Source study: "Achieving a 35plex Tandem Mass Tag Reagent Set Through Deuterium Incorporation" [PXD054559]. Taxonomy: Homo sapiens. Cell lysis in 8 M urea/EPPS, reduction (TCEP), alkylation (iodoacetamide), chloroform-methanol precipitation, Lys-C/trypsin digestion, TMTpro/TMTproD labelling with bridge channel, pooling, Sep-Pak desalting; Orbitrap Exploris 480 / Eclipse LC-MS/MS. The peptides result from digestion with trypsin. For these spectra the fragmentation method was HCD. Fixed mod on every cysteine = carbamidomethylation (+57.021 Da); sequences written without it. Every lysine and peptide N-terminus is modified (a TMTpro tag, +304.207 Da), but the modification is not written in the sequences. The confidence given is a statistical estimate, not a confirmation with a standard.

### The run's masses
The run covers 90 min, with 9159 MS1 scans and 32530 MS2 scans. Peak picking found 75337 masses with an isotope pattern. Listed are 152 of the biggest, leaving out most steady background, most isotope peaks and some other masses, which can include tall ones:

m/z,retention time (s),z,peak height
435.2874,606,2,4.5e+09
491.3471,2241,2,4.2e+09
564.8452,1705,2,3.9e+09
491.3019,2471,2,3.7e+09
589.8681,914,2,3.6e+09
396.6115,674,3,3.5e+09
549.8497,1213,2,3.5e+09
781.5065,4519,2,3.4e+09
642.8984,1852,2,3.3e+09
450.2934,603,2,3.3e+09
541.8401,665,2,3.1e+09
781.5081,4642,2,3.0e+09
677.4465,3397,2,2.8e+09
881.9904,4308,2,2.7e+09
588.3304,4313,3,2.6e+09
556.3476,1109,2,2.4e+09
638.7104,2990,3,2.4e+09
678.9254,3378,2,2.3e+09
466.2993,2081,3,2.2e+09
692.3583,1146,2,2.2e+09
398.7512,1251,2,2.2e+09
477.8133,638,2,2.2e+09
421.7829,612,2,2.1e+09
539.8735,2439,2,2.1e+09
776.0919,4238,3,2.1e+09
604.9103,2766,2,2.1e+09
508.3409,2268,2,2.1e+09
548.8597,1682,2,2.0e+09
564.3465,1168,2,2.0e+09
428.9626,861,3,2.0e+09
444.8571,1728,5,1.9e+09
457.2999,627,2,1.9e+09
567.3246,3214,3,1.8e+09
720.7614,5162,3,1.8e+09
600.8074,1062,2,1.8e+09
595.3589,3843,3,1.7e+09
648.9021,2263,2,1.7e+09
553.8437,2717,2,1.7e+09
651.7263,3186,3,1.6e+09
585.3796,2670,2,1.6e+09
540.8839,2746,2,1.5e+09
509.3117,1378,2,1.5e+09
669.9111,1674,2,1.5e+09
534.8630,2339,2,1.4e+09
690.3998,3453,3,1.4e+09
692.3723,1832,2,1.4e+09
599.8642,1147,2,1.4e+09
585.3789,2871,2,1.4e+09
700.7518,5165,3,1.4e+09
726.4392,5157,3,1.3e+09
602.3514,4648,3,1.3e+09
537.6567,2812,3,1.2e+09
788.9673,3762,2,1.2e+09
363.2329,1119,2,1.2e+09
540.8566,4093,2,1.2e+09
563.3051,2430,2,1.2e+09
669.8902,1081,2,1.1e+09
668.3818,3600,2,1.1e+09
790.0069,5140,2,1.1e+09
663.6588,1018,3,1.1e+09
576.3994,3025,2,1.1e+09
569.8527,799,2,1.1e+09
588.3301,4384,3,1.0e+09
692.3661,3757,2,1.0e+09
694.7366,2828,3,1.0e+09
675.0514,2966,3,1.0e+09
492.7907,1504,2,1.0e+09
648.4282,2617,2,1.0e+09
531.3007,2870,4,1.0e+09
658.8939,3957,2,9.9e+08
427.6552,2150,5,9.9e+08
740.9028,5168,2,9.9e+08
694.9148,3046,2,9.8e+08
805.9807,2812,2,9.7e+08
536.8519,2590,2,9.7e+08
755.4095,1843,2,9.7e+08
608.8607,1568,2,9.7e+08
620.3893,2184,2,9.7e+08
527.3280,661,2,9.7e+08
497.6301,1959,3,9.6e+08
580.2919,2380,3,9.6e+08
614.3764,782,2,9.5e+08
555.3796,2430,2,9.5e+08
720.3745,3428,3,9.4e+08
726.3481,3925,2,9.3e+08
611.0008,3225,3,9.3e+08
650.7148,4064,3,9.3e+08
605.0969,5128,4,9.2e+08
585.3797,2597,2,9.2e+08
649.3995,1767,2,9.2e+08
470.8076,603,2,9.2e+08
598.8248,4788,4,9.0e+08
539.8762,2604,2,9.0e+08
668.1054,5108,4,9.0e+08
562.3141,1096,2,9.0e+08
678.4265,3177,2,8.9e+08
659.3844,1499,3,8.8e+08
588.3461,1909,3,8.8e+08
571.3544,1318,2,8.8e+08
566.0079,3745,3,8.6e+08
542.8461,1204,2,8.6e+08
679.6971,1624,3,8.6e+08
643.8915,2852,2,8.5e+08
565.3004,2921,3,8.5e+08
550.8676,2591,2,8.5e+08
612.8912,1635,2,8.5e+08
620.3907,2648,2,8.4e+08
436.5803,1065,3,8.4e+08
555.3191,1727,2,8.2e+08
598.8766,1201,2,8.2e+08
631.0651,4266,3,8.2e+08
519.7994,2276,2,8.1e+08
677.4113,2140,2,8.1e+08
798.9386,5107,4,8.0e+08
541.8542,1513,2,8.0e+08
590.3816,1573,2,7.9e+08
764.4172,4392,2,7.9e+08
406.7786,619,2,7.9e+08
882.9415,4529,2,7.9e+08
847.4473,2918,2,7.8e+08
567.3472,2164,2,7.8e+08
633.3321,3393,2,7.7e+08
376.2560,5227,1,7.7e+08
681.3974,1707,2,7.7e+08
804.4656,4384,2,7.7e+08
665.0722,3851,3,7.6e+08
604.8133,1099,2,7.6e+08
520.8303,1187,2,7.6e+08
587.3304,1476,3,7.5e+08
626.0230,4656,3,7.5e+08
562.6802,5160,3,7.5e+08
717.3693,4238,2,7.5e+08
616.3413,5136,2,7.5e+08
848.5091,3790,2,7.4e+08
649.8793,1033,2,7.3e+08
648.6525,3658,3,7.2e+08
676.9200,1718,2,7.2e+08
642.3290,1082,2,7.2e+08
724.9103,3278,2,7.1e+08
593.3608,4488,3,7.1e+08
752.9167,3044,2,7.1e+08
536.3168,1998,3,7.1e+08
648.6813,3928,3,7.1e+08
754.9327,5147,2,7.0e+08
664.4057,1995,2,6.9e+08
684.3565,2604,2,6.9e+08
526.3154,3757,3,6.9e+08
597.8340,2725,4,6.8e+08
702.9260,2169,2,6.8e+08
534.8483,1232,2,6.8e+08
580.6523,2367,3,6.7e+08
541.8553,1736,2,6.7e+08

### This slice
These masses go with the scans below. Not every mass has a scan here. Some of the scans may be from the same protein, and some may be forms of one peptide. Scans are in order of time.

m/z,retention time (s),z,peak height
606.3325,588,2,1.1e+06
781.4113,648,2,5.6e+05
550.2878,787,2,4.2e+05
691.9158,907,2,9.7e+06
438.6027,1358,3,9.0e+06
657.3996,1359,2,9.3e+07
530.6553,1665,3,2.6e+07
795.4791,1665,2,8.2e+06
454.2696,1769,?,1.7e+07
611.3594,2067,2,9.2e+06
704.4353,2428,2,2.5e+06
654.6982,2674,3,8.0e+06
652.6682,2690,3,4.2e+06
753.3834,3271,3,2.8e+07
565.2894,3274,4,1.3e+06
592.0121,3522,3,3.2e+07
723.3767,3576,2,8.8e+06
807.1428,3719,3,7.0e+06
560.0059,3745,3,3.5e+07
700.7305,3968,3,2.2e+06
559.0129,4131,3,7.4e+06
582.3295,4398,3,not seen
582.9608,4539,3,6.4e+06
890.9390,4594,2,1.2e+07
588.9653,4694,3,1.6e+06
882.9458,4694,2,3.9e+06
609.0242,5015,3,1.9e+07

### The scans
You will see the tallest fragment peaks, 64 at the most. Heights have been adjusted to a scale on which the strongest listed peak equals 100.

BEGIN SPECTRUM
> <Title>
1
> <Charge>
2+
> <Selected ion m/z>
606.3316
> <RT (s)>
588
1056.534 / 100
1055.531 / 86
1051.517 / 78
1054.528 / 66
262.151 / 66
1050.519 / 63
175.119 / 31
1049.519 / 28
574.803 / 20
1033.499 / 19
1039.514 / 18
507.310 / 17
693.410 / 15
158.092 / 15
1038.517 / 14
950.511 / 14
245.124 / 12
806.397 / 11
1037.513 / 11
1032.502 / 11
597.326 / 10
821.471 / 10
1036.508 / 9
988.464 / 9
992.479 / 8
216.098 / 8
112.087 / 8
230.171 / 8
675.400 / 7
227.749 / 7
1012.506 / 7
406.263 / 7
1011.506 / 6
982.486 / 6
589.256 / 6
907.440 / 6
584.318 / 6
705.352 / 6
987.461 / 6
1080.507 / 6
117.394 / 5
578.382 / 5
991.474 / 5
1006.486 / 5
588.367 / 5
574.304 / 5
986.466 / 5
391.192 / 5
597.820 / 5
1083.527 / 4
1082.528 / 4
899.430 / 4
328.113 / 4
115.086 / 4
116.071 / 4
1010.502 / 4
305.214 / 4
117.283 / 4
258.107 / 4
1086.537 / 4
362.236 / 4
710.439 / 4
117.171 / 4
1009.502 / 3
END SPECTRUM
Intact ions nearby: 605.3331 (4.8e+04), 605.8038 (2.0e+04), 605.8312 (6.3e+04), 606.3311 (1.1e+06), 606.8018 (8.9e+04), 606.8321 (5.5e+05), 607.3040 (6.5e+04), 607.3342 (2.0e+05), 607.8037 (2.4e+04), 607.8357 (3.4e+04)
What it could be: {"TTVSQESR": "99%"}
Protein: Sperm-associated antigen 5 (SPAG5, Q96R06)
Identified fragments:
175.119 y1
262.151 y2
391.192 y3
705.352 y6
806.397 y7
406.263 b1
507.310 b2
693.410 b4
821.471 b5
950.511 b6
158.092 y1-NH3
245.124 y2-NH3
589.256 y5-NH3
588.367 b3-H2O
675.400 b4-H2O
578.382 a3
597.326 precursor-H2O²⁺
597.820 precursor-NH3²⁺
112.087 immonium R-NH3
305.214 tag ion

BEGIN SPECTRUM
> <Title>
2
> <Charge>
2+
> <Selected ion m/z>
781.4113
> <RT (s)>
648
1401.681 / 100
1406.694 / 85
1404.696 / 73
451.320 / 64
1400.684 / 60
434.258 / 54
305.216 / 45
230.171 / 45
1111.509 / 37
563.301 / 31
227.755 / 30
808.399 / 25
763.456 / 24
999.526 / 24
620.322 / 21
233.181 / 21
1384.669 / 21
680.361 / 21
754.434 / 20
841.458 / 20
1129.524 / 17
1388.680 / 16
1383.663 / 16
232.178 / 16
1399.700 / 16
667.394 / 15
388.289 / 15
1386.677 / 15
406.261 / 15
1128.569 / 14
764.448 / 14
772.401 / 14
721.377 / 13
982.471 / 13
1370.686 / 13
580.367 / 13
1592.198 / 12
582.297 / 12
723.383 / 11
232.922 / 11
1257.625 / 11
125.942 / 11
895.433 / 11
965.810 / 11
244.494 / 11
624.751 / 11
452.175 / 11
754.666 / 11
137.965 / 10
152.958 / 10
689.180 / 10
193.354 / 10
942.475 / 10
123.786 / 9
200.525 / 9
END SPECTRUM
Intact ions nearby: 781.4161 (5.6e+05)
What it could be: {"EEGTSSSEK": "99%"}
Protein: Transcriptional regulator ATRX (ATRX, P46100)
Identified fragments:
451.320 y1
580.367 y2
667.394 y3
754.434 y4
841.458 y5
999.526 y7
1128.569 y8
434.258 b1
563.301 b2
620.322 b3
721.377 b4
808.399 b5
895.433 b6
982.471 b7
1111.509 b8
406.261 a1
772.401 precursor-H2O²⁺
305.216 tag ion

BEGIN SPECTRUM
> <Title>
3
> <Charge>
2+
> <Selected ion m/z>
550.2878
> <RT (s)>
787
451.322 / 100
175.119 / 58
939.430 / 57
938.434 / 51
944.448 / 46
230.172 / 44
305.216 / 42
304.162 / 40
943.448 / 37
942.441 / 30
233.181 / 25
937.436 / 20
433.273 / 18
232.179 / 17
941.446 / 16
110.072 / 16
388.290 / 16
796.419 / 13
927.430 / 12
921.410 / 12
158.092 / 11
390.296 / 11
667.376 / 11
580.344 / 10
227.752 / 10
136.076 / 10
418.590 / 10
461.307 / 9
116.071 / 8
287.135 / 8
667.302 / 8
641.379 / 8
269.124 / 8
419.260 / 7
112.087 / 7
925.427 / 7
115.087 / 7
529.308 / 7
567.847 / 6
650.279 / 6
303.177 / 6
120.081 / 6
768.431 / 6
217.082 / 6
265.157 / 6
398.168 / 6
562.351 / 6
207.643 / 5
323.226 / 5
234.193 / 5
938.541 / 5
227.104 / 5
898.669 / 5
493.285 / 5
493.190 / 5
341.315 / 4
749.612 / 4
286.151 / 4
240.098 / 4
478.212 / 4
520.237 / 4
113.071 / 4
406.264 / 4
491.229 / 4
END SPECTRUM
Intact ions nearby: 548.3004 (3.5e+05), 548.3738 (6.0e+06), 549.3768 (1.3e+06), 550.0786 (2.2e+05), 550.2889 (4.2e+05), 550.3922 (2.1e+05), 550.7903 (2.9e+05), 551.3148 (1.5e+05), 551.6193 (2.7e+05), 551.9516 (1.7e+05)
What it could be: {"AGFESER": "80%"}
Protein: High affinity 3',5'-cyclic-AMP phosphodiesterase 7A (PDE7A, Q13946), if the peptide is right
Identified fragments:
175.119 y1
304.162 y2
520.237 y4
667.302 y5
433.273 b2
580.344 b3
796.419 b5
158.092 y1-NH3
286.151 y2-H2O
287.135 y2-NH3
650.279 y5-NH3
112.087 immonium R-NH3
120.081 immonium F
305.216 tag ion

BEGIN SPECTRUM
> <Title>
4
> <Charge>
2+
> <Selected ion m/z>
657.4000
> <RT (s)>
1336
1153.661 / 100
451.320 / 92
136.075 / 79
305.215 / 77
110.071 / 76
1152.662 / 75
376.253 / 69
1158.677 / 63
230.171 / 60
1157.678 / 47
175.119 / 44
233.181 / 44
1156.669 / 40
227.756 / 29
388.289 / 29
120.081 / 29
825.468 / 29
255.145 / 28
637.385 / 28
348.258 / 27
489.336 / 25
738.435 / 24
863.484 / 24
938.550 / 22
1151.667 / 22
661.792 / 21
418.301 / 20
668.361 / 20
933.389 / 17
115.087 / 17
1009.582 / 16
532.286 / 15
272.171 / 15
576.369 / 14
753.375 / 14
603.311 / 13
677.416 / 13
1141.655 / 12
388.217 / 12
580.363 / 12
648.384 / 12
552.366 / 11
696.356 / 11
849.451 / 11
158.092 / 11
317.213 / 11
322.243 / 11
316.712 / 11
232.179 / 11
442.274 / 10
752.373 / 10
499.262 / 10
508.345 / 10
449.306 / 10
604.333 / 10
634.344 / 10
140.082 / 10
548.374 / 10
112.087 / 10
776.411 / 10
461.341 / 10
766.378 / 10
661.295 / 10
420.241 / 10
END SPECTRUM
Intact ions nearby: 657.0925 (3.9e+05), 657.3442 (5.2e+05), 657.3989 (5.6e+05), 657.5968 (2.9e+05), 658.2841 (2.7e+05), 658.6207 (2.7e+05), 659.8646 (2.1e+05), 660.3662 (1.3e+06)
What it could be: {"ALSTGEK": "99%"}
Protein: Peptidyl-prolyl cis-trans isomerase A (PPIA, P62937) (or a close relative)
Identified fragments:
451.320 y1
580.363 y2
637.385 y3
738.435 y4
825.468 y5
938.550 y6
376.253 b1
489.336 b2
576.369 b3
677.416 b4
863.484 b6
348.258 a1
461.341 a2
548.374 a3
305.215 tag ion

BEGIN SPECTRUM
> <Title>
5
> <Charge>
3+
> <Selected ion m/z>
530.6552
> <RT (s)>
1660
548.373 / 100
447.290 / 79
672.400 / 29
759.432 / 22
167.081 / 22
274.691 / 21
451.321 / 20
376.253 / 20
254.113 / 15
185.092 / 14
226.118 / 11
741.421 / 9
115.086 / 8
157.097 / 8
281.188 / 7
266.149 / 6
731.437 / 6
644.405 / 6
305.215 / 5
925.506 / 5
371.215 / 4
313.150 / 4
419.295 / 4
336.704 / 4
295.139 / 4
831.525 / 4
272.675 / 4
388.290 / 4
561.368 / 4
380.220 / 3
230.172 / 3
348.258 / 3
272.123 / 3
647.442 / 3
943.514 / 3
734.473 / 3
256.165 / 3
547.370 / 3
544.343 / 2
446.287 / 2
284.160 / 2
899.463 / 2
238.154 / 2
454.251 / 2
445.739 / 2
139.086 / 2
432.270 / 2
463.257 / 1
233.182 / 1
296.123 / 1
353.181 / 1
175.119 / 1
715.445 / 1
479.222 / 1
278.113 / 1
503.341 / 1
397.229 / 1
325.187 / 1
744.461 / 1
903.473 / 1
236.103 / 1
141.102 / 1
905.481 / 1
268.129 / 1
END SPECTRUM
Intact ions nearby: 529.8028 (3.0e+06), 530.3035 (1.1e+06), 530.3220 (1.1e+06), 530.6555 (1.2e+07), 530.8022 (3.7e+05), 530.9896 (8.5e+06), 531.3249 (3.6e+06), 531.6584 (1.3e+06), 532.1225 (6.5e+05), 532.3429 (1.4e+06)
What it could be: {"AAPQSPSVPK": "99%"}
Protein: Nuclear pore complex protein Nup155 (NUP155, O75694)
Identified fragments:
451.321 y1
548.373 y2
274.691 y2²⁺
647.442 y3
734.473 y4
831.525 y5
376.253 b1
447.290 b2
544.343 b3
672.400 b4
759.432 b5
943.514 b7
741.421 b5-H2O
925.506 b7-H2O
348.258 a1
419.295 a2
644.405 a4
731.437 a5
157.097 int. SP-CO
167.081 int. SP-H2O
185.092 int. SP
226.118 int. PQ
254.113 int. SPS-H2O
266.149 int. PSV-H2O
272.123 int. SPS
284.160 int. PSV
295.139 int. PQS-H2O
313.150 int. PQS
305.215 tag ion

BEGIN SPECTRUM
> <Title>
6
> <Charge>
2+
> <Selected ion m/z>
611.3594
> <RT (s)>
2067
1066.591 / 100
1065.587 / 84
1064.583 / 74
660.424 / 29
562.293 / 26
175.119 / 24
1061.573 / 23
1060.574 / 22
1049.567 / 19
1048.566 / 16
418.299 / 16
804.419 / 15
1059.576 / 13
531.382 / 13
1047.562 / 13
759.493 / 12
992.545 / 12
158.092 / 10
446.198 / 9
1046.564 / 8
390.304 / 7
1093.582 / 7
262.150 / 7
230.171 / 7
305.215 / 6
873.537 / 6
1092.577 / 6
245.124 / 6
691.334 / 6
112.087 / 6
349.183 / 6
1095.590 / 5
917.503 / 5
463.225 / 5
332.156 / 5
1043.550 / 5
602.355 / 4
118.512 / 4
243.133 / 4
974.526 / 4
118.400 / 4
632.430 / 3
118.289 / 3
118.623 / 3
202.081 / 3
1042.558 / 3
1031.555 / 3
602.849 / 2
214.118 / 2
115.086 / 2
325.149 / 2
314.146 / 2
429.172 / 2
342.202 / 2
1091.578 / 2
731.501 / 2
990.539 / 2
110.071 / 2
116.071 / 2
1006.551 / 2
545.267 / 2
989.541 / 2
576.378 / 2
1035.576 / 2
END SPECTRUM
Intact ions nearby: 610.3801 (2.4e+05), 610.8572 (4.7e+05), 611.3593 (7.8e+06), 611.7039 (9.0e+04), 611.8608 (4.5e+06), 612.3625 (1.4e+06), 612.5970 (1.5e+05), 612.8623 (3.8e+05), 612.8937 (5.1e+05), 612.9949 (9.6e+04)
What it could be: {"LLEVNSSR": "99%"}
Protein: Thiamine-triphosphatase (THTPA, Q9BU02)
Identified fragments:
175.119 y1
262.150 y2
349.183 y3
463.225 y4
562.293 y5
691.334 y6
804.419 y7
418.299 b1
531.382 b2
660.424 b3
759.493 b4
873.537 b5
158.092 y1-NH3
245.124 y2-NH3
332.156 y3-NH3
446.198 y4-NH3
545.267 y5-NH3
390.304 a1
632.430 a3
731.501 a4
602.355 precursor-H2O²⁺
602.849 precursor-NH3²⁺
342.202 int. LEV
112.087 immonium R-NH3
305.215 tag ion

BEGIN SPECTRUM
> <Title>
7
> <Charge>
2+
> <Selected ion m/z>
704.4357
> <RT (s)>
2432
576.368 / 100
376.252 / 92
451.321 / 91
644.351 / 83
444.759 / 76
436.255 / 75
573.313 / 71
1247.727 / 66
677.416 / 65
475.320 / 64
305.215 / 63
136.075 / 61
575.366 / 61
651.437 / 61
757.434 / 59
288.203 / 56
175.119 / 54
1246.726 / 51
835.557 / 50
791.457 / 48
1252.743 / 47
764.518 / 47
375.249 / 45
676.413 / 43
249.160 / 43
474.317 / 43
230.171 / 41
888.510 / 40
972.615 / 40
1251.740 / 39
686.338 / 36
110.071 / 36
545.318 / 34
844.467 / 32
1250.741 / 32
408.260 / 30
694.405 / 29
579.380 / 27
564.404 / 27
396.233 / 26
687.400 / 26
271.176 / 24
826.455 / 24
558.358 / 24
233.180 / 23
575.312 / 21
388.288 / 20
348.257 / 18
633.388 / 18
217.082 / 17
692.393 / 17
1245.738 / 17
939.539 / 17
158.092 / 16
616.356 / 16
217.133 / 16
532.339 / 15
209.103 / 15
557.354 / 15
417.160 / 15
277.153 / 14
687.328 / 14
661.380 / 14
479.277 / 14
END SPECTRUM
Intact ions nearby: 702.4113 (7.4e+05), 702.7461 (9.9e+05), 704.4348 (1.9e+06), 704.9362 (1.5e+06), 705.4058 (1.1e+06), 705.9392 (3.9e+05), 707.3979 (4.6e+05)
What it could be: {"MHALSLK": "99%"}
Protein: Nuclear pore complex protein Nup155 (NUP155, O75694)
Identified fragments:
451.321 y1
564.404 y2
651.437 y3
764.518 y4
835.557 y5
972.615 y6
436.255 b1
573.313 b2
644.351 b3
757.434 b4
844.467 b5
479.277 b6²⁺
826.455 b5-H2O
939.539 b6-H2O
408.260 a1
545.318 a2
616.356 a3
110.071 immonium H
305.215 tag ion

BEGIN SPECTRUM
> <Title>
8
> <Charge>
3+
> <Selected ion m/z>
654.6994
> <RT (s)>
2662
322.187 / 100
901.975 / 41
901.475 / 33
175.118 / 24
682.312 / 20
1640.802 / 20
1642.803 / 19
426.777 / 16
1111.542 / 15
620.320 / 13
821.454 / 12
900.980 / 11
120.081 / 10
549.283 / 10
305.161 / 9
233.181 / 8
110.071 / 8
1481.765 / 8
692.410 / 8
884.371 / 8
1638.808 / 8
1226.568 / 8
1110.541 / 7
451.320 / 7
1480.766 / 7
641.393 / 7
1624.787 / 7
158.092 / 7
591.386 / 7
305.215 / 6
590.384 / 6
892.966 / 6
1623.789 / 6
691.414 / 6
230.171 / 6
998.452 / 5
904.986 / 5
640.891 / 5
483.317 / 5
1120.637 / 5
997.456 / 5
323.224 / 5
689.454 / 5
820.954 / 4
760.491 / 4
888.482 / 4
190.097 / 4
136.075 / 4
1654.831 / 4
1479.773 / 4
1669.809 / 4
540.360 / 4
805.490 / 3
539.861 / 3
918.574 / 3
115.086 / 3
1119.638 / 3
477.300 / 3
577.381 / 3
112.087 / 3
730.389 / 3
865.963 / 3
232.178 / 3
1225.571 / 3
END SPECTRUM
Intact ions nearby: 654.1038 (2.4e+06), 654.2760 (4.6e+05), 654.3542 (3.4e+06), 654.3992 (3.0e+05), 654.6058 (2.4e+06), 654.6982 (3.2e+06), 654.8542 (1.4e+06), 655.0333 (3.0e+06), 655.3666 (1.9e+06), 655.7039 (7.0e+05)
What it could be: {"KDIISDTSGDFR": "99%"}
Protein: Annexin A2 (ANXA2, P07355) (or a close relative)
Identified fragments:
175.118 y1
322.187 y2
682.312 y6
884.371 y8
997.456 y9
1110.541 y10
1225.571 y11
426.777 b2²⁺
483.317 b3²⁺
539.861 b4²⁺
640.891 b6²⁺
691.414 b7²⁺
820.954 b10²⁺
158.092 y1-NH3
305.161 y2-NH3
112.087 immonium R-NH3
120.081 immonium F
305.215 tag ion
540.360 b4²⁺ M+1
641.393 b6²⁺ M+1
998.452 y9 M+1

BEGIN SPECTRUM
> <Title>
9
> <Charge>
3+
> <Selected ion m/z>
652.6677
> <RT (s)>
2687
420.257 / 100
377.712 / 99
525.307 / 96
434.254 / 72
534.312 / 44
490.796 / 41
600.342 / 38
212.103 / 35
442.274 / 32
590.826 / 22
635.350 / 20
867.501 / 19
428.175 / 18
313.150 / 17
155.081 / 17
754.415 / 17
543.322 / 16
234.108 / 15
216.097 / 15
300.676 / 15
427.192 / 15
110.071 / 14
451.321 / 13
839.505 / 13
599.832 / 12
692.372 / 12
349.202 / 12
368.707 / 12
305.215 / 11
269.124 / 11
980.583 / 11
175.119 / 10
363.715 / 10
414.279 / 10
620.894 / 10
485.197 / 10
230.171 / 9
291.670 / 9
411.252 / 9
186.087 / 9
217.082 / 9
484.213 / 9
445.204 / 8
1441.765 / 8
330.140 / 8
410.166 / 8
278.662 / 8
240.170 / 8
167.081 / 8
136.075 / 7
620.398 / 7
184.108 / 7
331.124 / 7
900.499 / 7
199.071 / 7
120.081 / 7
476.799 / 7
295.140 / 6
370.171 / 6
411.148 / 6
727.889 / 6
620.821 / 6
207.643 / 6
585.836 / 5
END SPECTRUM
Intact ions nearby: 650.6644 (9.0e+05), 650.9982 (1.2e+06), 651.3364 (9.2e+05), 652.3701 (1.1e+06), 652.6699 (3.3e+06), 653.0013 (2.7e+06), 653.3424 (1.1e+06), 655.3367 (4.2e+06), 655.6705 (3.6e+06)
What it could be: {"HTGPGILSMANAGPNTN": "99%"}
Protein: Peptidyl-prolyl cis-trans isomerase A (PPIA, P62937)
Identified fragments:
234.108 y2
445.204 y4
442.274 b1
543.322 b2
600.342 b3
300.676 b3²⁺
349.202 b4²⁺
754.415 b5
377.712 b5²⁺
867.501 b6
434.254 b6²⁺
980.583 b7
490.796 b7²⁺
534.312 b8²⁺
599.832 b9²⁺
635.350 b10²⁺
692.372 b11²⁺
727.889 b12²⁺
216.097 y2-H2O
217.082 y2-NH3
330.140 y3-H2O
331.124 y3-NH3
427.192 y4-H2O
428.175 y4-NH3
484.213 y5-H2O
485.197 y5-NH3
525.307 b2-H2O
291.670 b3-H2O²⁺
368.707 b5-H2O²⁺
590.826 b9-H2O²⁺
414.279 a1
839.505 a6
155.081 int. GP
184.108 int. PN-CO
186.087 int. AN
212.103 int. PN
269.124 int. GPN
295.140 int. PNT-H2O
313.150 int. PNT
370.171 int. GPNT
110.071 immonium H
305.215 tag ion

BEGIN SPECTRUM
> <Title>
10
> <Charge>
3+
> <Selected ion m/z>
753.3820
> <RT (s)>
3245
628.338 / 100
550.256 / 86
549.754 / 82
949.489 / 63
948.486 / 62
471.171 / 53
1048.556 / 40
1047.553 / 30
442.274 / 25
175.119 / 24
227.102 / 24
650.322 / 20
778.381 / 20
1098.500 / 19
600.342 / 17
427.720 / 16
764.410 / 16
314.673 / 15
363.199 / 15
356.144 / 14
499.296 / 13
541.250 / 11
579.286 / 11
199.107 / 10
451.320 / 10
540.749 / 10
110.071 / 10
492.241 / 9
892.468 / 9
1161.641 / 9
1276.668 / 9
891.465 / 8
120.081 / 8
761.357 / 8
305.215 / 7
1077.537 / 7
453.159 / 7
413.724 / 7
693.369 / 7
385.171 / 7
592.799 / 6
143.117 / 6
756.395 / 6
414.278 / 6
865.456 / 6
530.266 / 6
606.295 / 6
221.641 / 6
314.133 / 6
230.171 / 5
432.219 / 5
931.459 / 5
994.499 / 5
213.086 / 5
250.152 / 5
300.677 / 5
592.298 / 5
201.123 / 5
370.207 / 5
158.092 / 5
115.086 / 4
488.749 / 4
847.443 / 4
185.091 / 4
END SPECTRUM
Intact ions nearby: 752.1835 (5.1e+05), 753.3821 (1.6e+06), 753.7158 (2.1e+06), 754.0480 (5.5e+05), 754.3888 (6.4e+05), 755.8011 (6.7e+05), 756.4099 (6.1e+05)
What it could be: {"HGEPEEDIVGLQAFQER": "99%"}
Protein: Nuclear pore complex protein Nup155 (NUP155, O75694)
Identified fragments:
175.119 y1
432.219 y3
579.286 y4
650.322 y5
778.381 y6
891.465 y7
948.486 y8
1047.553 y9
442.274 b1
221.641 b1²⁺
499.296 b2
250.152 b2²⁺
628.338 b3
314.673 b3²⁺
363.199 b4²⁺
427.720 b5²⁺
492.241 b6²⁺
1098.500 b7
549.754 b7²⁺
606.295 b8²⁺
158.092 y1-NH3
761.357 y6-NH3
931.459 y8-NH3
540.749 b7-H2O²⁺
414.278 a1
600.342 a3
199.107 int. EP-CO
227.102 int. EP
356.144 int. EPE
370.207 int. GLQA
471.171 int. PEED
110.071 immonium H
120.081 immonium F
305.215 tag ion
541.250 b7-H2O²⁺ M+1
550.256 b7²⁺ M+1
892.468 y7 M+1
949.489 y8 M+1

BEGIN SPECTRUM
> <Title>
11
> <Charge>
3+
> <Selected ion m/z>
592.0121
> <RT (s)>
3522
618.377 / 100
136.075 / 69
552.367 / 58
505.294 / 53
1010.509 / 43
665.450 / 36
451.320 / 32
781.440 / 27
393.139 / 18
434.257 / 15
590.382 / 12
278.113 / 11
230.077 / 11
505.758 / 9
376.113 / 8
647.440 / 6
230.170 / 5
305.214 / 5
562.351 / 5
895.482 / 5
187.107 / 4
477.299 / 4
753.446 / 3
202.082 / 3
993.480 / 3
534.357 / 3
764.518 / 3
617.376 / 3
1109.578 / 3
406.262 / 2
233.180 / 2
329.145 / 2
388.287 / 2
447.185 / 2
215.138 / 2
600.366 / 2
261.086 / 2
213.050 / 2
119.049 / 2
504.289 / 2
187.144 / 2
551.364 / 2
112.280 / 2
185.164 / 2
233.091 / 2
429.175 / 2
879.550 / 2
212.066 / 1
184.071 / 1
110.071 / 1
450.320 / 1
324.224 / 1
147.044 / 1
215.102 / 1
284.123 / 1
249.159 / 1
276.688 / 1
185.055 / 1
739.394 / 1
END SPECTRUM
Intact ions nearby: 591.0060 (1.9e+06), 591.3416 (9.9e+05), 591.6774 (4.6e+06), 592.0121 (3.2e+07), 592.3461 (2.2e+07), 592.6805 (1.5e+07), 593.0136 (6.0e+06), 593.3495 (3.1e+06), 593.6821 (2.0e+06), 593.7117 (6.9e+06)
What it could be: {"EAIYNDVLTK": "99%"}
Protein: Transcriptional regulator ATRX (ATRX, P46100)
Identified fragments:
451.320 y1
552.367 y2
276.688 y2²⁺
665.450 y3
764.518 y4
879.550 y5
434.257 b1
505.294 b2
618.377 b3
781.440 b4
895.482 b5
1010.509 b6
1109.578 b7
534.357 y2-H2O
647.440 y3-H2O
324.224 y3-H2O²⁺
600.366 b3-H2O
993.480 b6-NH3
406.262 a1
477.299 a2
590.382 a3
753.446 a4
187.107 int. DV-CO
187.144 int. LT-CO
202.082 int. ND-CO
215.102 int. DV
215.138 int. LT
230.077 int. ND
278.113 int. YN
329.145 int. NDV
393.139 int. YND
136.075 immonium Y
305.214 tag ion

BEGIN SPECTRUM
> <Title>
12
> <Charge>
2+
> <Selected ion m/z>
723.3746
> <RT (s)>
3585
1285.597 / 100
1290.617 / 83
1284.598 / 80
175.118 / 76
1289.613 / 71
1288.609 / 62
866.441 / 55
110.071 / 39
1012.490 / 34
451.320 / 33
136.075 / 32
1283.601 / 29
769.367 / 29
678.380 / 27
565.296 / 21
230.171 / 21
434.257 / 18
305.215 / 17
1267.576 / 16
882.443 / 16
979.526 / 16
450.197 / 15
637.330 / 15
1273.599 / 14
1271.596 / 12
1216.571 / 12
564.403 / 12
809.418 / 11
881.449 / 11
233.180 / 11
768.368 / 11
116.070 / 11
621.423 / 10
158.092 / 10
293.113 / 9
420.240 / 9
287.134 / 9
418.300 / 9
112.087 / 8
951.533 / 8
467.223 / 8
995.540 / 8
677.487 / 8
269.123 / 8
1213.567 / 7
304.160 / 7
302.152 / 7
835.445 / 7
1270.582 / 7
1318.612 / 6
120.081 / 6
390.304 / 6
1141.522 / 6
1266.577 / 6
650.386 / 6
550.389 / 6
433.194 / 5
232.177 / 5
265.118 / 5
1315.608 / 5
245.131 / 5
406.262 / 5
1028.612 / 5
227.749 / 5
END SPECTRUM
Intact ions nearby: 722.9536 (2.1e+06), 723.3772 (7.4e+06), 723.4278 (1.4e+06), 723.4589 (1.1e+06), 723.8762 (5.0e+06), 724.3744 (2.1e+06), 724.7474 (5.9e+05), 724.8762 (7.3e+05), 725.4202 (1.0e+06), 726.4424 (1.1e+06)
What it could be: {"EMLMGIYER": "99%"}
Protein: IQ motif and SEC7 domain-containing protein 1 (IQSEC1, Q6DN90)
Identified fragments:
175.118 y1
304.160 y2
467.223 y3
637.330 y5
768.368 y6
881.449 y7
1012.490 y8
434.257 b1
565.296 b2
678.380 b3
809.418 b4
866.441 b5
979.526 b6
158.092 y1-NH3
287.134 y2-NH3
450.197 y3-NH3
406.262 a1
650.386 a3
951.533 a6
302.152 int. LMG
433.194 int. MLMG
112.087 immonium R-NH3
136.075 immonium Y
305.215 tag ion

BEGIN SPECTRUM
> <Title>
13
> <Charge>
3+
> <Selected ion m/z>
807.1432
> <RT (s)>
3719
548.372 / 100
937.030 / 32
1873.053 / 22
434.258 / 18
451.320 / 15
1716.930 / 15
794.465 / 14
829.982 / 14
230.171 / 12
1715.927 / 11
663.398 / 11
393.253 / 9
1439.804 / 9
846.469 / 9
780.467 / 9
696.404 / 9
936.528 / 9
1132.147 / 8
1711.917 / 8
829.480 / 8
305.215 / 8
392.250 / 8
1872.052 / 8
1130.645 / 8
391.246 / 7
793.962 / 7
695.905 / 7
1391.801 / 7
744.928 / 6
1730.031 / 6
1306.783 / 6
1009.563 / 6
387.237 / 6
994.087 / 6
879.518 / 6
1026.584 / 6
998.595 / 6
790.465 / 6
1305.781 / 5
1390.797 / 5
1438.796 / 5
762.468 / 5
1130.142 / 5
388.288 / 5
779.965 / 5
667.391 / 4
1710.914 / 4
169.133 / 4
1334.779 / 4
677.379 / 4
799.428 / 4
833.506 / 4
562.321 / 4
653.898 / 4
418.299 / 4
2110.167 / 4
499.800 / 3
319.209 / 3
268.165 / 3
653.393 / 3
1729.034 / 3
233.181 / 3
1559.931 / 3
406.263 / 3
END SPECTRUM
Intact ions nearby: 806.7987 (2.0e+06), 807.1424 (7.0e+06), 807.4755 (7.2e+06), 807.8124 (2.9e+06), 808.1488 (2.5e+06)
What it could be: {"EPERPLPPLGPVAVDPK": "99%"}
Protein: UPF0235 protein C15orf40 (C15orf40, Q8WUR7)
Identified fragments:
451.320 y1
548.372 y2
663.398 y3
762.468 y4
833.506 y5
434.258 b1
1026.584 b6
562.321 b7²⁺
667.391 b9²⁺
1390.797 b10
695.905 b10²⁺
793.962 b12²⁺
829.480 b13²⁺
1872.052 b15
936.528 b15²⁺
799.428 b4-NH3
1009.563 b6-NH3
406.263 a1
998.595 a6
268.165 int. PLG
305.215 tag ion
696.404 b10²⁺ M+1
829.982 b13²⁺ M+1
1391.801 b10 M+1

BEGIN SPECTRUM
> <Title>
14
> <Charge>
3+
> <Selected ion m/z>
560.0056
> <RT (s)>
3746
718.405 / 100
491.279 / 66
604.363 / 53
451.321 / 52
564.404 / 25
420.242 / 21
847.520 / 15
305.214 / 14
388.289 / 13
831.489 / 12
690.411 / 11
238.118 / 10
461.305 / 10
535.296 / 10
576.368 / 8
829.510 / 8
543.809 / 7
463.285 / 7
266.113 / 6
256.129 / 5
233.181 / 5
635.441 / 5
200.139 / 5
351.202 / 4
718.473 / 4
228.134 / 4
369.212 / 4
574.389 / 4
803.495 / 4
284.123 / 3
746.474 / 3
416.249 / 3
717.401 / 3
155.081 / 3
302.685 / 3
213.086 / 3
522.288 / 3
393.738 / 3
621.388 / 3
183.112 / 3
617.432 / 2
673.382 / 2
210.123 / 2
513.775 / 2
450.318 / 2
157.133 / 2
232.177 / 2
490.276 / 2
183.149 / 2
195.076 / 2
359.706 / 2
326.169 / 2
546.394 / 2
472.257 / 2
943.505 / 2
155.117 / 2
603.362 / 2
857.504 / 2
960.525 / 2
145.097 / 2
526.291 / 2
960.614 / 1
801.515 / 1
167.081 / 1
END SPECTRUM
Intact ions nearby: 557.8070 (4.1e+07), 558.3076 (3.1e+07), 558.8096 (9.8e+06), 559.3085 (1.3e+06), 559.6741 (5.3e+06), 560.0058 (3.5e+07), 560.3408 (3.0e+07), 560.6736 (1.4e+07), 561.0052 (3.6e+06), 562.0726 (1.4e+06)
What it could be: {"DALNIET[-18.0106]AIK": "90%"}
Protein: Annexin A2 (ANXA2, P07355) (or a close relative)
Identified fragments:
451.321 y1
564.404 y2
635.441 y3
718.473 y4
847.520 y5
420.242 b1
491.279 b2
604.363 b3
718.405 b4
831.489 b5
960.525 b6
546.394 y2-H2O
617.432 y3-H2O
829.510 y5-H2O
943.505 b6-NH3
463.285 a2
576.368 a3
690.411 a4
803.495 a5
155.081 int. T[-18.0106]A
195.076 int. ET[-18.0106]-H2O
200.139 int. LN-CO
213.086 int. ET[-18.0106]
228.134 int. LN
266.113 int. ET[-18.0106]A-H2O
284.123 int. ET[-18.0106]A
326.169 int. IET[-18.0106]
305.214 tag ion

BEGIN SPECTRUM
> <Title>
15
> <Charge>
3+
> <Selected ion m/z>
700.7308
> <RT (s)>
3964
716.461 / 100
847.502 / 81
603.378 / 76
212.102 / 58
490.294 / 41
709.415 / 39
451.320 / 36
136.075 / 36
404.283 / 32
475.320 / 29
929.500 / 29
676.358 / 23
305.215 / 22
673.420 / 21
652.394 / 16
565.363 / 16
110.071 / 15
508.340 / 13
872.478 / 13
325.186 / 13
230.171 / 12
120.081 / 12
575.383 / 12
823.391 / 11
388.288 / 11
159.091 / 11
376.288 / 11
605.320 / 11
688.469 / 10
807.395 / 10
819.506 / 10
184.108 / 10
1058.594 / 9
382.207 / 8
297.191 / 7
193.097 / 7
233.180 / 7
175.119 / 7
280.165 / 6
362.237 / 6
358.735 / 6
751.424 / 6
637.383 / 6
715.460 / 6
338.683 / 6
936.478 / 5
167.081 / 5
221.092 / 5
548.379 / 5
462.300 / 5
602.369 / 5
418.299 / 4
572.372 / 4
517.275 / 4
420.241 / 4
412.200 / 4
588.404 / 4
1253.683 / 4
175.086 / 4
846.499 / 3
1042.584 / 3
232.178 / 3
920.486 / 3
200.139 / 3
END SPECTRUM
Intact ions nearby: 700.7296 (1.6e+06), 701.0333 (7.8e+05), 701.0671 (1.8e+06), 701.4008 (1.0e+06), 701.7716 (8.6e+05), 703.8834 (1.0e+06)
What it could be: {"GQILMPNIGYGSNK": "99%"}
Protein: Large ribosomal subunit protein eL32 (RPL32, P62910)
Identified fragments:
451.320 y1
565.363 y2
652.394 y3
709.415 y4
872.478 y5
929.500 y6
1042.584 y7
1253.683 y9
362.237 b1
490.294 b2
603.378 b3
716.461 b4
847.502 b5
1058.594 b7
462.300 a2
575.383 a3
688.469 a4
819.506 a5
184.108 int. PN-CO
193.097 int. GY-CO
212.102 int. PN
221.092 int. GY
325.186 int. PNI
382.207 int. PNIG
136.075 immonium Y
305.215 tag ion

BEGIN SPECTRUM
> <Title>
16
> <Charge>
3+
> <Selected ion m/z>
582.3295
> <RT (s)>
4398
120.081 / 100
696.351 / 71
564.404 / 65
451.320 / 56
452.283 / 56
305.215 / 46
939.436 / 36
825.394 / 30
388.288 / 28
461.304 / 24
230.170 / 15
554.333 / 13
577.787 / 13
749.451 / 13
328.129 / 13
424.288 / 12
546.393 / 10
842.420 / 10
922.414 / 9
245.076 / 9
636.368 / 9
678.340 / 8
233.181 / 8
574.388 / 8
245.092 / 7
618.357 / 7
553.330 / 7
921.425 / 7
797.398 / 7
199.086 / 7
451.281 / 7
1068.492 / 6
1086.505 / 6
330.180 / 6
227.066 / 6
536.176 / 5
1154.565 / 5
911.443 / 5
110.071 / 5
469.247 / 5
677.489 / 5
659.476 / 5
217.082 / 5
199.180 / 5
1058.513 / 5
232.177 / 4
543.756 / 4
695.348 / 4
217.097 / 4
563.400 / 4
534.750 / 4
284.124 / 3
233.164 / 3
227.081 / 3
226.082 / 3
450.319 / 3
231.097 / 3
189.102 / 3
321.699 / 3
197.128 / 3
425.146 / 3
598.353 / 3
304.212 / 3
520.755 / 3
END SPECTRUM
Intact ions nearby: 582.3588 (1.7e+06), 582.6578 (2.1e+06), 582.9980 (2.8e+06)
What it could be: unknown

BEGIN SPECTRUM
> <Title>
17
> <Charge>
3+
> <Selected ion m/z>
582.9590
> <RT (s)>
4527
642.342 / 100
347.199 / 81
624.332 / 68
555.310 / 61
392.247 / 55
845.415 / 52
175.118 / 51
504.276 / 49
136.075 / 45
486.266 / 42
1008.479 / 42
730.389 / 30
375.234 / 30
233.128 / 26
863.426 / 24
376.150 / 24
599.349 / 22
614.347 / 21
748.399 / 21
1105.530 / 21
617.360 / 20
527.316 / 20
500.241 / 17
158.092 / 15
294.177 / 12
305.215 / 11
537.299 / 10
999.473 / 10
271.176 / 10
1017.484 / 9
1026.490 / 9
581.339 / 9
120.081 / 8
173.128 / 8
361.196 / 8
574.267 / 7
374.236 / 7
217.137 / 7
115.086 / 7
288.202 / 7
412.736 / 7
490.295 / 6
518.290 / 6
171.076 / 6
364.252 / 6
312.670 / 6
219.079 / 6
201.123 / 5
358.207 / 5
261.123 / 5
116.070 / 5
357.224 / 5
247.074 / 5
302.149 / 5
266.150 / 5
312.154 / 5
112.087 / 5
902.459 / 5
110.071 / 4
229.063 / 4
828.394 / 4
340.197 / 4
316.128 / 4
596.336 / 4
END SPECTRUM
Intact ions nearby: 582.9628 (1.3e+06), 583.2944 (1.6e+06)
What it could be: {"SYSPYD[-18.0106]MLESIR": "85%"}
Protein: Annexin A2 (ANXA2, P07355) (or a close relative)
Identified fragments:
175.118 y1
288.202 y2
375.234 y3
504.276 y4
617.360 y5
748.399 y6
845.415 y7
1008.479 y8
1105.530 y9
392.247 b1
555.310 b2
642.342 b3
902.459 b5
999.473 b6
158.092 y1-NH3
271.176 y2-NH3
357.224 y3-H2O
358.207 y3-NH3
486.266 y4-H2O
599.349 y5-H2O
730.389 y6-H2O
828.394 y7-NH3
537.299 b2-H2O
624.332 b3-H2O
364.252 a1
527.316 a2
614.347 a3
173.128 int. SI-CO
201.123 int. SI
229.063 int. D[-18.0106]M
233.128 int. PY-CO
261.123 int. PY
112.087 immonium R-NH3
136.075 immonium Y
305.215 tag ion

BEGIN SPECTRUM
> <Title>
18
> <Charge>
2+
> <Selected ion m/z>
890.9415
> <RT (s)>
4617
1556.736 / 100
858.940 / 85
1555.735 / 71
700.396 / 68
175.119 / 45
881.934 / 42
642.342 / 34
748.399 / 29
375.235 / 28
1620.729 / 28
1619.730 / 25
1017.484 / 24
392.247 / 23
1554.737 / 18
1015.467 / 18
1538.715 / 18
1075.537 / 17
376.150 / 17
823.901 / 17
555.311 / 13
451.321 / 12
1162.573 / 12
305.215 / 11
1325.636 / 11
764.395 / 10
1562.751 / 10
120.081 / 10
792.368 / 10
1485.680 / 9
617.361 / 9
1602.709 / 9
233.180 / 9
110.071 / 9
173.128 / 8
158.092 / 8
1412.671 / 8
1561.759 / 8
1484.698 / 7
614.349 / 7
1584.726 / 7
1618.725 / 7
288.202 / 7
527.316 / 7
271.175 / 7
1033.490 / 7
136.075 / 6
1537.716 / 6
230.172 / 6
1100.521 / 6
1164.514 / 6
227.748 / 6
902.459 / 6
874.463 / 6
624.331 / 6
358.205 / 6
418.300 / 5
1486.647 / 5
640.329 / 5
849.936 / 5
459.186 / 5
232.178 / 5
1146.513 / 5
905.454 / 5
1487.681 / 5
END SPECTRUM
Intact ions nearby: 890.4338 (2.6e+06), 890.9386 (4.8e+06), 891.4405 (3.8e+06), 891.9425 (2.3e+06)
Compared with scan 17, the neutral mass is about 34.01 Da heavier. Shared peaks include that scan's b1, b2, b3, b5, y1, y2, y3 and y5.
What it could be: {"SYSPYDM[+15.9949]LESIR": "99%"}
Protein: Annexin A2 (ANXA2, P07355) (or a close relative)
Identified fragments:
175.119 y1
288.202 y2
375.235 y3
617.361 y5
764.395 y6
392.247 b1
555.311 b2
642.342 b3
902.459 b5
1017.484 b6
1164.514 b7
158.092 y1-NH3
271.175 y2-NH3
358.205 y3-NH3
700.396 y6-CH4SO
1075.537 y9-CH4SO
1162.573 y10-CH4SO
1325.636 y11-CH4SO
624.331 b3-H2O
1100.521 b7-CH4SO
1146.513 b7-H2O
527.316 a2
614.349 a3
874.463 a5
858.940 precursor-CH4SO²⁺
881.934 precursor-H2O²⁺
376.150 int. PYD
136.075 immonium Y
305.215 tag ion

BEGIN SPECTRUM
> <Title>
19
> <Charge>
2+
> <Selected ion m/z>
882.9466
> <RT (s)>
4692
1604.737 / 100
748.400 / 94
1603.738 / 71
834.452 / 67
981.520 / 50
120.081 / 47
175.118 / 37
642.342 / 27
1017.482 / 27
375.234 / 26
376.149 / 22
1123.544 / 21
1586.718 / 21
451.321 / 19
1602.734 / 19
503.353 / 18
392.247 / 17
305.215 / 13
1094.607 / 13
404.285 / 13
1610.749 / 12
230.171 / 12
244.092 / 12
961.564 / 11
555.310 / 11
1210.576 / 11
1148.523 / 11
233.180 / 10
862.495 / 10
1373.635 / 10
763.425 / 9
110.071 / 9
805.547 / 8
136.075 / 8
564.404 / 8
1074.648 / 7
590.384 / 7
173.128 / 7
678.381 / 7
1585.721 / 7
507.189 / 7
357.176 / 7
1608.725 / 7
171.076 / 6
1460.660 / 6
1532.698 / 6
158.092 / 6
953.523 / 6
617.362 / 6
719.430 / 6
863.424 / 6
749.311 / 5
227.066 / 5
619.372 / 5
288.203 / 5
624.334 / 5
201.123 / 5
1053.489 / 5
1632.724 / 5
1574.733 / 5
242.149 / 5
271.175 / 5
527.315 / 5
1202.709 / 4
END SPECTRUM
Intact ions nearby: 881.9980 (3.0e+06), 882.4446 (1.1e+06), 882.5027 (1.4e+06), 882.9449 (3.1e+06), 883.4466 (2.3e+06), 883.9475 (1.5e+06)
Relative to scan 18, this peptide measures about 15.99 Da lighter. The peaks in common include that scan's b1, b2, b3, b6, y1, y2, y3 and y5. Shifted by that mass: scan 18's b7 to 1148.523, y6 to 748.400.
What it could be: {"SYSPYDMLESIR": "99%"}
Protein: Annexin A2 (ANXA2, P07355) (or a close relative)
Identified fragments:
175.118 y1
288.203 y2
375.234 y3
617.362 y5
748.400 y6
863.424 y7
1123.544 y9
1210.576 y10
1373.635 y11
392.247 b1
555.310 b2
642.342 b3
1017.482 b6
1148.523 b7
158.092 y1-NH3
271.175 y2-NH3
624.334 b3-H2O
527.315 a2
376.149 int. PYD
507.189 int. PYDM
749.311 int. PYDMLE
136.075 immonium Y
305.215 tag ion

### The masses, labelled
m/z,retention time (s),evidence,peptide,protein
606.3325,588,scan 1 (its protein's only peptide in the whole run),TTVSQESR,SPAG5 (rests on one peptide)
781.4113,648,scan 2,EEGTSSSEK,ATRX
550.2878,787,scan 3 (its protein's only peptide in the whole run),AGFESER (uncertain),"PDE7A, if the peptide is right (rests on one peptide)"
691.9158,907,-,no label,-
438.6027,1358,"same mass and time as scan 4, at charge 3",ALSTGEK,PPIA (or a close relative)
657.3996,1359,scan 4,ALSTGEK,PPIA (or a close relative)
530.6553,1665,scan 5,AAPQSPSVPK,NUP155
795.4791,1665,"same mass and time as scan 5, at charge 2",AAPQSPSVPK,NUP155
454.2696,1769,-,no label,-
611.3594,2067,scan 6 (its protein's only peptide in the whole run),LLEVNSSR,THTPA (rests on one peptide)
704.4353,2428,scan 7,MHALSLK,NUP155
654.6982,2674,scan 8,KDIISDTSGDFR,ANXA2 (or a close relative)
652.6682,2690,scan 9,HTGPGILSMANAGPNTN,PPIA
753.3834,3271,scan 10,HGEPEEDIVGLQAFQER,NUP155
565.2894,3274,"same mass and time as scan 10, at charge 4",HGEPEEDIVGLQAFQER,NUP155
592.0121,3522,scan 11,EAIYNDVLTK,ATRX
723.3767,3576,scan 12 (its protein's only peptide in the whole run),EMLMGIYER,IQSEC1 (rests on one peptide)
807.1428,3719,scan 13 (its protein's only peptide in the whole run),EPERPLPPLGPVAVDPK,C15orf40 (rests on one peptide)
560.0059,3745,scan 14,DALNIET[-18.0106]AIK,ANXA2 (or a close relative)
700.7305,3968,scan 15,GQILMPNIGYGSNK,RPL32
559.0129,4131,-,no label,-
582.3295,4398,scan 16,no label,-
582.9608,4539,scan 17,SYSPYD[-18.0106]MLESIR,ANXA2 (or a close relative)
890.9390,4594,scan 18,SYSPYDM[+15.9949]LESIR,ANXA2 (or a close relative)
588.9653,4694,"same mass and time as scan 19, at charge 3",SYSPYDMLESIR,ANXA2 (or a close relative)
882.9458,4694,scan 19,SYSPYDMLESIR,ANXA2 (or a close relative)
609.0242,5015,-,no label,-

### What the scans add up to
- Scans 2 and 11: 2 peptides of Transcriptional regulator ATRX (ATRX, P46100). These scans cover residues 62-70 and 2388-2397 of its 2492 residues.
- Scans 4 and 9: 2 peptides of Peptidyl-prolyl cis-trans isomerase A (PPIA, P62937). These scans cover residues 38-44 and 92-108 of its 165 residues. 1 of the peptides could also come from a close relative.
- Scans 5, 7 and 10: 3 peptides of Nuclear pore complex protein Nup155 (NUP155, O75694). These scans cover residues 952-968, 988-997 and 1241-1247 of its 1391 residues.
- Scans 8, 14, 17, 18 and 19: 3 peptides of Annexin A2 (ANXA2, P07355). These scans cover residues 38-47, 157-168 and 234-245 of its 339 residues. Each could also come from a close relative.